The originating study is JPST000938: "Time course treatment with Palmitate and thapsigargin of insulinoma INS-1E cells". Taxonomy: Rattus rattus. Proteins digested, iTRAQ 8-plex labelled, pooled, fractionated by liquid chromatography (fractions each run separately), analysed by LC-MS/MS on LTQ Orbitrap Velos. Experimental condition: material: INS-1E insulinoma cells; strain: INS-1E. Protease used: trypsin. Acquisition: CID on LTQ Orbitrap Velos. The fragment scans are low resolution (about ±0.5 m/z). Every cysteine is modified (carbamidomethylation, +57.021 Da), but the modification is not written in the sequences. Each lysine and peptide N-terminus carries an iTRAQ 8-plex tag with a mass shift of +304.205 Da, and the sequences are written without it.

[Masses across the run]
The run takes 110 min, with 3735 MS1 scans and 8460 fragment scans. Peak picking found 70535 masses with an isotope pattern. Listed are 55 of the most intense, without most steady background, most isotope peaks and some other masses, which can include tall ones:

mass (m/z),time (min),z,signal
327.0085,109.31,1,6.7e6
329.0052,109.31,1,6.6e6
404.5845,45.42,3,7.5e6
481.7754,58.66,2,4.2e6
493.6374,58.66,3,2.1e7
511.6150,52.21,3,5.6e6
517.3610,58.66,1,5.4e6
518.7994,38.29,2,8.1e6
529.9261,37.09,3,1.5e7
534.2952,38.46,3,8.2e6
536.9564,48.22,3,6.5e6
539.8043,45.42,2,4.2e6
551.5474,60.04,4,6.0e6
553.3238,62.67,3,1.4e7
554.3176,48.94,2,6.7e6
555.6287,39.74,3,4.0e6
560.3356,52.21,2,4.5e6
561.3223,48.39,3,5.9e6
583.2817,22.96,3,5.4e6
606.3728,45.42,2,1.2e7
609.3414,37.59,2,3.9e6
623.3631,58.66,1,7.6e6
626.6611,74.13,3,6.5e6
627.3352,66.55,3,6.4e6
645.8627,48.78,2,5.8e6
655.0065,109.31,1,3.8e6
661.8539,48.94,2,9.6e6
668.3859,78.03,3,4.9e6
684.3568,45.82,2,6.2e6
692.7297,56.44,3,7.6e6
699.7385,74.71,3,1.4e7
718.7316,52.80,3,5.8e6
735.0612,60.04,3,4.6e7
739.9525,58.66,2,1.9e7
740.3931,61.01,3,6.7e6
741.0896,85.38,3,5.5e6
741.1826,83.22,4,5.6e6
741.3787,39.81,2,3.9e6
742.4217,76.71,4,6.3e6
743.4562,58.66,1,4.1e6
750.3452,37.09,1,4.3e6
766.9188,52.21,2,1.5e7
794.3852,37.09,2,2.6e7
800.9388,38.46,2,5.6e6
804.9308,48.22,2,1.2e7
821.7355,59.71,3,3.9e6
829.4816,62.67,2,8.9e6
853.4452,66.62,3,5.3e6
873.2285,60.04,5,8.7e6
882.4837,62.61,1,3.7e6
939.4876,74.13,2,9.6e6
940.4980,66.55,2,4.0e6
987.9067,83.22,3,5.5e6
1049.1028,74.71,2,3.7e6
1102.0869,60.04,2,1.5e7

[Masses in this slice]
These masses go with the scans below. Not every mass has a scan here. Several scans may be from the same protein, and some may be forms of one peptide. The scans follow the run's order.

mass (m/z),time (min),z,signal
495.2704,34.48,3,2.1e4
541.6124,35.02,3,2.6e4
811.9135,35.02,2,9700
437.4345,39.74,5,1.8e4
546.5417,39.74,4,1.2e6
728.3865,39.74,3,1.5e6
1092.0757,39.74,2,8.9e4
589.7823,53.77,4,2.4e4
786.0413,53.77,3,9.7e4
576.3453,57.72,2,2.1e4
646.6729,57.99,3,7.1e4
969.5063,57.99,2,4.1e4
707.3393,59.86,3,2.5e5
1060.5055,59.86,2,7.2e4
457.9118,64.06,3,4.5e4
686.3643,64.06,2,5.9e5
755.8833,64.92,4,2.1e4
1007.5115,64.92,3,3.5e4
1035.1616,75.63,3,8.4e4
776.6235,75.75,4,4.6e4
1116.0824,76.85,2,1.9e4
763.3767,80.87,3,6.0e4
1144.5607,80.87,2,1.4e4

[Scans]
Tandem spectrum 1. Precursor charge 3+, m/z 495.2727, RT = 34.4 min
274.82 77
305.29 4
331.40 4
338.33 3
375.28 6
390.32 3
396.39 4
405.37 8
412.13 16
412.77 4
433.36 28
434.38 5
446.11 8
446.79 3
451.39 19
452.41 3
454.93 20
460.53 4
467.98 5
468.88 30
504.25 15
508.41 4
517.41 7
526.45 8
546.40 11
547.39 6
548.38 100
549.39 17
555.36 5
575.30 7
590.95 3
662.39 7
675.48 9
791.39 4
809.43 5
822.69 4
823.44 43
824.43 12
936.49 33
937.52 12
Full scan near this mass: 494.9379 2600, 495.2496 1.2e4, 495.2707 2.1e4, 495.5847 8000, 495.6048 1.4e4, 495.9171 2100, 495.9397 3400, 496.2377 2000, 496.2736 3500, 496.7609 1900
Annotated peaks: 548.38 is y2; 274.82 is y2²⁺; 823.44 is b4; 936.49 is b5; 468.88 is b5²⁺; 433.36 is b1; 451.39 is y1; 549.39 is y2 iso1; 412.13 is b4²⁺; 824.43 is b4 iso1; 937.52 is b5 iso1; 526.45 is y6²⁺; 446.11 is y5²⁺; 405.37 is a1; 575.30 is b2-H2O; 331.40 is y3²⁺; 508.41 is b6-H2O²⁺; 452.41 is y1 iso1
Peptide candidates:
#1 QCDDLPK (85%)
From: HAUS augmin-like complex, subunit 7 (Haus7, A0A0G2JYQ1, Rattus norvegicus)

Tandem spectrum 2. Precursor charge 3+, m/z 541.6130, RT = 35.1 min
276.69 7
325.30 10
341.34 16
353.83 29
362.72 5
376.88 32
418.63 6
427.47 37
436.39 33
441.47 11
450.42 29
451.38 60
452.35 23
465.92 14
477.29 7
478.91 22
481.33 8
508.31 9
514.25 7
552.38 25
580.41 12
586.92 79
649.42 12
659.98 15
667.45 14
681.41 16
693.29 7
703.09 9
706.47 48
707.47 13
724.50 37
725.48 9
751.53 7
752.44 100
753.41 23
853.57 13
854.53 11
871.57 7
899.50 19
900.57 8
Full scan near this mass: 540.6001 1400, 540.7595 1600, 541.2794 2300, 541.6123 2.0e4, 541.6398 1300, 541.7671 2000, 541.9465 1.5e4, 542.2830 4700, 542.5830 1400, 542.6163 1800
Annotated peaks: 752.44 is b4; 451.38 is y1; 427.47 is y5-H2O²⁺; 724.50 is y4; 436.39 is y5²⁺; 376.88 is b4²⁺; 450.42 is b5²⁺; 353.83 is y4-H2O²⁺; 552.38 is y2; 753.41 is b4 iso1; 478.91 is b6²⁺; 899.50 is b5; 681.41 is b3; 341.34 is b3²⁺; 667.45 is y3; 853.57 is y5-H2O; 649.42 is y3-H2O; 441.47 is b5-H2O²⁺; 725.48 is y4 iso1; 900.57 is b5 iso1; 871.57 is y5; 276.69 is y2²⁺; 362.72 is y4²⁺
Peptide candidates:
#1 M(ox)NDAFGDTK (99%)
From: Transcription intermediary factor 1-beta (Trim28, O08629, Rattus norvegicus)

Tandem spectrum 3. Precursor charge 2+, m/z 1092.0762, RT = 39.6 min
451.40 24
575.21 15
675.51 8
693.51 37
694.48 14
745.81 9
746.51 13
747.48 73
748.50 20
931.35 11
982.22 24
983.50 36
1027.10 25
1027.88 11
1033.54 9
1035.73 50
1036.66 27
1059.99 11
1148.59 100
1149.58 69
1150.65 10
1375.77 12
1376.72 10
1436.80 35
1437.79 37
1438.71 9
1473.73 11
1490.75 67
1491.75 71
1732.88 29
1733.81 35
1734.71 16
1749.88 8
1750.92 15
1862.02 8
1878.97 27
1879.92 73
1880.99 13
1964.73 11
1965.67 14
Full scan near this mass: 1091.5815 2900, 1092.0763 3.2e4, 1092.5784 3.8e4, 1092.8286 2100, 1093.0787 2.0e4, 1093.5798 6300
Annotated peaks: 1148.59 is b10; 747.48 is b5; 1491.75 is b13 iso1; 1149.58 is b10 iso1; 1490.75 is b13; 1035.73 is y6; 1437.79 is y11 iso1; 693.51 is y3; 1733.81 is b15 iso1; 1436.80 is y11; 1732.88 is b15; 1036.66 is y6 iso1; 451.40 is y1; 748.50 is b5 iso1; 575.21 is b3 or b10²⁺; 694.48 is y3 iso1; 1375.77 is b12; 1473.73 is b13-NH3; 1376.72 is b12 iso1; 1150.65 is y7; 1033.54 is b9; 745.81 is b13²⁺; 675.51 is y3-H2O
Peptide candidates:
#1 GGRGDAGSADVQDLEK (90%)
From: Signal recognition particle receptor subunit beta (Srprb, Q4FZX7, Rattus norvegicus)

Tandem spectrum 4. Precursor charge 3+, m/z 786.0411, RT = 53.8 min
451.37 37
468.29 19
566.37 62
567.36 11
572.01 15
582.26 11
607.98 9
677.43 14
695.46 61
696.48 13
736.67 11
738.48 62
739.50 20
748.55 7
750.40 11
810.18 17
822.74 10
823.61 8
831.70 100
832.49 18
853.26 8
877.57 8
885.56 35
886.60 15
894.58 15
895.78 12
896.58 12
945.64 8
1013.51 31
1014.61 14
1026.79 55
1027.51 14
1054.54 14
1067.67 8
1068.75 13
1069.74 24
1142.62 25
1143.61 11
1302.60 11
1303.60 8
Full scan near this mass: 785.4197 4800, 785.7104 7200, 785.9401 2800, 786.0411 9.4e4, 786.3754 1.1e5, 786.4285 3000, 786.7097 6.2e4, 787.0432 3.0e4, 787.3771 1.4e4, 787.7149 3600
Annotated peaks: 831.70 is b11²⁺; 738.48 is b4; 566.37 is y2; 695.46 is y3; 451.37 is y1; 885.56 is b5; 1013.51 is b6; 1142.62 is b7; 739.50 is b4 iso1; 468.29 is b1; 810.18 is y10²⁺; 894.58 is y5; 886.60 is b5 iso1; 572.01 is b7²⁺; 677.43 is y3-H2O; 1054.54 is y6; 1014.61 is b6 iso1; 696.48 is y3 iso1; 1302.60 is b8; 582.26 is b2; 567.36 is y2 iso1; 736.67 is y9²⁺; 1143.61 is b7 iso1; 607.98 is y7²⁺; 1303.60 is b8 iso1; 877.57 is y5-NH3; 748.55 is y4-H2O
Peptide candidates:
#1 YNGVFQECCQAEDK (99%)
From: Albumin (ALB, P02769, Bos taurus), a common contaminant

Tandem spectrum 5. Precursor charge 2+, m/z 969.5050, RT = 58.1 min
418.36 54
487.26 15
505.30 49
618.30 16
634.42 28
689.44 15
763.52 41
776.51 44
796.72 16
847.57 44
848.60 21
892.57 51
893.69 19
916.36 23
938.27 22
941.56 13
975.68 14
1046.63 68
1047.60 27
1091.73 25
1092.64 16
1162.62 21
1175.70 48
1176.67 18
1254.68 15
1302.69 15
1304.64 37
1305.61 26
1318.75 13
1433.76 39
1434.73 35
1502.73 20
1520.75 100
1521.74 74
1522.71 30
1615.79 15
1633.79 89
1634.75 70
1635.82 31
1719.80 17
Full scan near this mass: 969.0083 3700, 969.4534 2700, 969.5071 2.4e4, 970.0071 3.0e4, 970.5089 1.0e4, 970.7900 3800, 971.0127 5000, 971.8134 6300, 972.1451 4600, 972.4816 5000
Annotated peaks: 1520.75 is y15; 1521.74 is y15 iso1; 1046.63 is y11; 418.36 is b1 or y4; 892.57 is b5; 505.30 is y5; 1175.70 is y12; 776.51 is y8; 847.57 is y9; 763.52 is b4; 1433.76 is y14; 1304.64 is y13; 1434.73 is y14 iso1; 634.42 is b3; 1047.60 is y11 iso1; 1305.61 is y13 iso1; 1091.73 is b7; 848.60 is y9 iso1; 1162.62 is b8; 1502.73 is y15-H2O or b12-H2O; 893.69 is b5 iso1; 1176.67 is y12 iso1; 1092.64 is b7 iso1; 618.30 is y6; 689.44 is y7; 1302.69 is b10-H2O; 487.26 is y5-H2O or b2-H2O; 975.68 is y10
Peptide candidates:
#1 LSEEEAQASAISVGSR (99%)
From: Tubulin-folding cofactor B (Tbcb, Q1RP74, Rattus norvegicus)

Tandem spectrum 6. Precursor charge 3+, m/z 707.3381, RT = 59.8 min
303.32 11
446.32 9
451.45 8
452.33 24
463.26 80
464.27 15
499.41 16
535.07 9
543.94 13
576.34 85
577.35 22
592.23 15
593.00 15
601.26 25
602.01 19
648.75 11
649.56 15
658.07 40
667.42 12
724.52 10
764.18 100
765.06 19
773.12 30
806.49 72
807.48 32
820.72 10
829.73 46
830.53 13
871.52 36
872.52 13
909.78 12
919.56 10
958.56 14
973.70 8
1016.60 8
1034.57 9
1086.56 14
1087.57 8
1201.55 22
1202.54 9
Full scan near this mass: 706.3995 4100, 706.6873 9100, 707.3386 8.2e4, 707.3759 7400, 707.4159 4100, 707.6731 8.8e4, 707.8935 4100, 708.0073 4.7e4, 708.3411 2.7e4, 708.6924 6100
Annotated peaks: 764.18 is b12-H2O²⁺; 576.34 is y4; 463.26 is y3; 806.49 is y6; 829.73 is b13²⁺; 658.07 is b10²⁺; 871.52 is b5; 807.48 is y6 iso1; 773.12 is b12²⁺; 601.26 is b9²⁺; 452.33 is b1; 577.35 is y4 iso1; 1201.55 is b9; 464.27 is y3 iso1; 958.56 is b6; 1086.56 is b8; 543.94 is b8²⁺; 872.52 is b5 iso1; 667.42 is b3; 909.78 is b14²⁺; 303.32 is y2; 724.52 is b4; 919.56 is y7; 1034.57 is y8; 446.32 is y3-NH3; 1202.54 is b9 iso1; 535.07 is b8-H2O²⁺; 1087.57 is b8 iso1; 973.70 is b15²⁺
Peptide candidates:
#1 M(ox)TNGFSGADLTEICQR (99%)
From: Transitional endoplasmic reticulum ATPase (Vcp, P46462, Rattus norvegicus)

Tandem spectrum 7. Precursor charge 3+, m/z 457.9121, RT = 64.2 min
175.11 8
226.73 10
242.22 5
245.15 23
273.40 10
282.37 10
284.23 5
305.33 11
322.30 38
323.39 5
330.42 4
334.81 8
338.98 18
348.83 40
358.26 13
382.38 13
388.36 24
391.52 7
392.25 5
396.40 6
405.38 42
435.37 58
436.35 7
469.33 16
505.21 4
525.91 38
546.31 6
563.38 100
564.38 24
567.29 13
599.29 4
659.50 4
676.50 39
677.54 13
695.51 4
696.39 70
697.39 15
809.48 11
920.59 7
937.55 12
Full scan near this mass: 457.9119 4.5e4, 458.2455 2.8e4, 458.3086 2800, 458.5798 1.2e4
Annotated peaks: 563.38 is y4; 696.39 is b3; 435.37 is y3; 405.38 is b4²⁺; 348.83 is b3²⁺; 676.50 is y5; 525.91 is b6²⁺; 322.30 is y2; 564.38 is y4 iso1; 338.98 is y5²⁺; 469.33 is b5²⁺; 697.39 is b3 iso1; 677.54 is y5 iso1; 567.29 is b2; 937.55 is b5; 305.33 is y2-NH3; 809.48 is b4; 226.73 is b1²⁺; 282.37 is y4²⁺; 175.11 is y1; 436.35 is y3 iso1; 920.59 is y7; 396.40 is b4-H2O²⁺; 546.31 is y4-NH3; 284.23 is b2²⁺; 659.50 is y5-NH3; 599.29 is b7²⁺
Peptide candidates:
#1 M(ox)DELQLFR (99%)
From: Transitional endoplasmic reticulum ATPase (Vcp, P46462, Rattus norvegicus)

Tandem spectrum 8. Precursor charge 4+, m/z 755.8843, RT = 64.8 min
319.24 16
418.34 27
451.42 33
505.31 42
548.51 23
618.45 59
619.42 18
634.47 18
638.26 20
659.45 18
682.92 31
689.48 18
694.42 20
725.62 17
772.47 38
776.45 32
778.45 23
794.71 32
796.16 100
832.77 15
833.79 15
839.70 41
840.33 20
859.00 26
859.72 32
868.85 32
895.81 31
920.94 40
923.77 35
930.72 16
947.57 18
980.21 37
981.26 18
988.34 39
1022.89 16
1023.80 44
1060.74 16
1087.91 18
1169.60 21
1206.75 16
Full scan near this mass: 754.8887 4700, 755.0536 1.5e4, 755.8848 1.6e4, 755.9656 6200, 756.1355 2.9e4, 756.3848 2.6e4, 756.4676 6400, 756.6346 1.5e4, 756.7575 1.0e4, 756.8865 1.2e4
Relative to scan 5, this peptide measures about 1082.51 Da heavier. Shared peaks include scan 5's y5, y6, y7 and y8.
Annotated peaks: 618.45 is y6; 1023.80 is b16²⁺; 505.31 is y5; 988.34 is b15²⁺; 923.77 is b14²⁺; 794.71 is b12²⁺; 776.45 is y8; 895.81 is y17²⁺; 418.34 is y4; 859.00 is b13²⁺; 694.42 is b10²⁺; 619.42 is y6 iso1; 689.48 is y7; 1087.91 is b17²⁺; 319.24 is y3
Peptide candidates:
#1 AQQEAEAAQRLSEEEAQASAISVGSR (99%)
From: Tubulin-folding cofactor B (Tbcb, Q1RP74, Rattus norvegicus)

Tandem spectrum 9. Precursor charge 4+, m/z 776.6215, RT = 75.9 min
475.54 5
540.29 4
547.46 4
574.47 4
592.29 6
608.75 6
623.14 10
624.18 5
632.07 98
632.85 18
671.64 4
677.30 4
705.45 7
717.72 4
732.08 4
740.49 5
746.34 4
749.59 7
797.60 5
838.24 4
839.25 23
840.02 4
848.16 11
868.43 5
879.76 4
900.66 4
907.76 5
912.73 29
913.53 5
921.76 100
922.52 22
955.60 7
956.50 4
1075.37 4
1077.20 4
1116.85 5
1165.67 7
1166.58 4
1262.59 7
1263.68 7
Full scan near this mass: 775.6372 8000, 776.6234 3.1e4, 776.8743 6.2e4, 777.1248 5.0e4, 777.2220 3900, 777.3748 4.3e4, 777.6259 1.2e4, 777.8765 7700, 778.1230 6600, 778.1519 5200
Annotated peaks: 921.76 is b13²⁺; 632.07 is y11²⁺; 912.73 is b13-H2O²⁺; 839.25 is b12-H2O²⁺; 848.16 is b12²⁺; 623.14 is y11-H2O²⁺; 1262.59 is y11; 1263.68 is y11 iso1; 955.60 is y8; 1165.67 is y10; 749.59 is b4; 592.29 is y5; 797.60 is b11²⁺; 868.43 is y7; 1075.37 is b16²⁺; 1166.58 is y10 iso1; 956.50 is y8 iso1
Peptide candidates:
#1 DSNQFHATCLDTFPPISYLNDTSR (90%)
From: Diphosphomevalonate decarboxylase (Mvd, Q62967, Rattus norvegicus)

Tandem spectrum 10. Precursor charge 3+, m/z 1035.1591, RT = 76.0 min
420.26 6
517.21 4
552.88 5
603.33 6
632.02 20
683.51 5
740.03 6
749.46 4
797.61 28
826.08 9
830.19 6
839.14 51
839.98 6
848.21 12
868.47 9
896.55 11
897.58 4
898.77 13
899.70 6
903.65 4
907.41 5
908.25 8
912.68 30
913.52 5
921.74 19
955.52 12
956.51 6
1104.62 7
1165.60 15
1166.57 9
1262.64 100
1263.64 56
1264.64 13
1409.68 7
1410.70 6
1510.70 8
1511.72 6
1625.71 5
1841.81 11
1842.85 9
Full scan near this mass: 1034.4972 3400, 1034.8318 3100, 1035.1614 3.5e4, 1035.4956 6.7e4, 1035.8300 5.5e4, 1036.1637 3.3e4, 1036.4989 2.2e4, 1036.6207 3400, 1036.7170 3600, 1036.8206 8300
The same neutral mass as scan 9, in a different charge state and at about the same time. Recurring here: scan 9's b11²⁺, b12²⁺, b13²⁺, y7, y8, y10, y11 and y11²⁺.
Annotated peaks: 1262.64 is y11; 1263.64 is y11 iso1; 839.14 is b12-H2O²⁺; 912.68 is b13-H2O²⁺; 797.61 is b11²⁺; 632.02 is y11²⁺; 921.74 is b13²⁺; 1165.60 is y10; 955.52 is y8; 848.21 is b12²⁺; 896.55 is b5; 1841.81 is b13; 1842.85 is b13 iso1; 868.47 is y7; 1166.57 is y10 iso1; 1510.70 is y13; 1409.68 is y12; 420.26 is b1; 1511.72 is y13 iso1; 1410.70 is y12 iso1; 740.03 is b10²⁺; 956.51 is y8 iso1; 1625.71 is y14; 552.88 is b7²⁺; 683.51 is b9²⁺; 897.58 is b5 iso1; 749.46 is b4; 517.21 is b6²⁺
Peptide candidates:
#1 DSNQFHATCLDTFPPISYLNDTSR (99%)
From: Diphosphomevalonate decarboxylase (Mvd, Q62967, Rattus norvegicus)

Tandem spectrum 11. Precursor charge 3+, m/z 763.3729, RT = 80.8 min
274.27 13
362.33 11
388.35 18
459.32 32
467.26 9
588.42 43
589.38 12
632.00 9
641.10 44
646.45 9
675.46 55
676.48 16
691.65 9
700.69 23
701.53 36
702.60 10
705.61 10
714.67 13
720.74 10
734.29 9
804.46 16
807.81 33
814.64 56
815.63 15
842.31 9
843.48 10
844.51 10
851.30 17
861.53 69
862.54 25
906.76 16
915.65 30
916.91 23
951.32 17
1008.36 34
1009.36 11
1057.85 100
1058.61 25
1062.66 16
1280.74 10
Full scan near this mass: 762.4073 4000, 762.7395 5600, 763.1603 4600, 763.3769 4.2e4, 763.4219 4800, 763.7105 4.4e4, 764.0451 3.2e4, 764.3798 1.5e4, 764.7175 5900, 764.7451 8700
Annotated peaks: 1057.85 is b16²⁺; 861.53 is y8; 814.64 is b5; 675.46 is y6; 641.10 is b8²⁺; 588.42 is y5 or b3; 701.53 is b4; 1008.36 is b15²⁺; 807.81 is b11²⁺; 459.32 is y4; 862.54 is y8 iso1; 388.35 is y3; 851.30 is y14²⁺ or b12²⁺; 951.32 is b14²⁺; 804.46 is y7; 1062.66 is b7; 906.76 is b13-H2O²⁺ or y15-H2O²⁺; 676.48 is y6 iso1; 815.63 is b5 iso1; 714.67 is b9²⁺; 274.27 is y2; 362.33 is b1; 702.60 is b4 iso1; 843.48 is y8-H2O; 1280.74 is b8; 705.61 is b9-H2O²⁺; 632.00 is b8-H2O²⁺
Peptide candidates:
#1 GPELLTM(ox)W(diox)FGESEANVR (90%)
From: Transitional endoplasmic reticulum ATPase (Vcp, P46462, Rattus norvegicus)

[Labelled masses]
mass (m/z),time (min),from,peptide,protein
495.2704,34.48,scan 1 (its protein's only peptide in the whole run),QCDDLPK,Haus7 (rests on one peptide)
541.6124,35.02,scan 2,M(ox)NDAFGDTK,Trim28
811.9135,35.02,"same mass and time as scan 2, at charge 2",M(ox)NDAFGDTK,Trim28
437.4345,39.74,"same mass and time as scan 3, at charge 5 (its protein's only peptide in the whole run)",GGRGDAGSADVQDLEK,Srprb (rests on one peptide)
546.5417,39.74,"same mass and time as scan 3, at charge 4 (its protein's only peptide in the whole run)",GGRGDAGSADVQDLEK,Srprb (rests on one peptide)
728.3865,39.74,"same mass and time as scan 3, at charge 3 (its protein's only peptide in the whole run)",GGRGDAGSADVQDLEK,Srprb (rests on one peptide)
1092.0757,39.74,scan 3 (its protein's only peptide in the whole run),GGRGDAGSADVQDLEK,Srprb (rests on one peptide)
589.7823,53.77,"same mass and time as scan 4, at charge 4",YNGVFQECCQAEDK,"ALB of Bos taurus, a contaminant"
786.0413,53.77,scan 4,YNGVFQECCQAEDK,"ALB of Bos taurus, a contaminant"
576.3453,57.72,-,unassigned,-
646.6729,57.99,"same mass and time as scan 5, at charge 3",LSEEEAQASAISVGSR,Tbcb
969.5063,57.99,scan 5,LSEEEAQASAISVGSR,Tbcb
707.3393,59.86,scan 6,M(ox)TNGFSGADLTEICQR,Vcp
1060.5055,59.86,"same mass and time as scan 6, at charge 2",M(ox)TNGFSGADLTEICQR,Vcp
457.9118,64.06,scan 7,M(ox)DELQLFR,Vcp
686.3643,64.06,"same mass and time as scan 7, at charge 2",M(ox)DELQLFR,Vcp
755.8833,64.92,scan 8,AQQEAEAAQRLSEEEAQASAISVGSR,Tbcb
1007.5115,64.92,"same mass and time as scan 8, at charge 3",AQQEAEAAQRLSEEEAQASAISVGSR,Tbcb
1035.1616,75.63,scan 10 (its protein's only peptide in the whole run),DSNQFHATCLDTFPPISYLNDTSR,Mvd (rests on one peptide)
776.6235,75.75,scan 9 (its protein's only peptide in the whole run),DSNQFHATCLDTFPPISYLNDTSR,Mvd (rests on one peptide)
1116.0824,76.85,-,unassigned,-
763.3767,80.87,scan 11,GPELLTM(ox)W(diox)FGESEANVR,Vcp
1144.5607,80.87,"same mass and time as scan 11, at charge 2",GPELLTM(ox)W(diox)FGESEANVR,Vcp

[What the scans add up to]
- Scans 5 and 8: 2 peptides of Tubulin-folding cofactor B (Tbcb, Q1RP74, Rattus norvegicus). These scans cover residues 139-164 of its 244 residues.
- Scans 6, 7 and 11: 3 peptides of Transitional endoplasmic reticulum ATPase (Vcp, P46462, Rattus norvegicus). These scans cover residues 46-53, 544-560 and 678-693 of its 806 residues.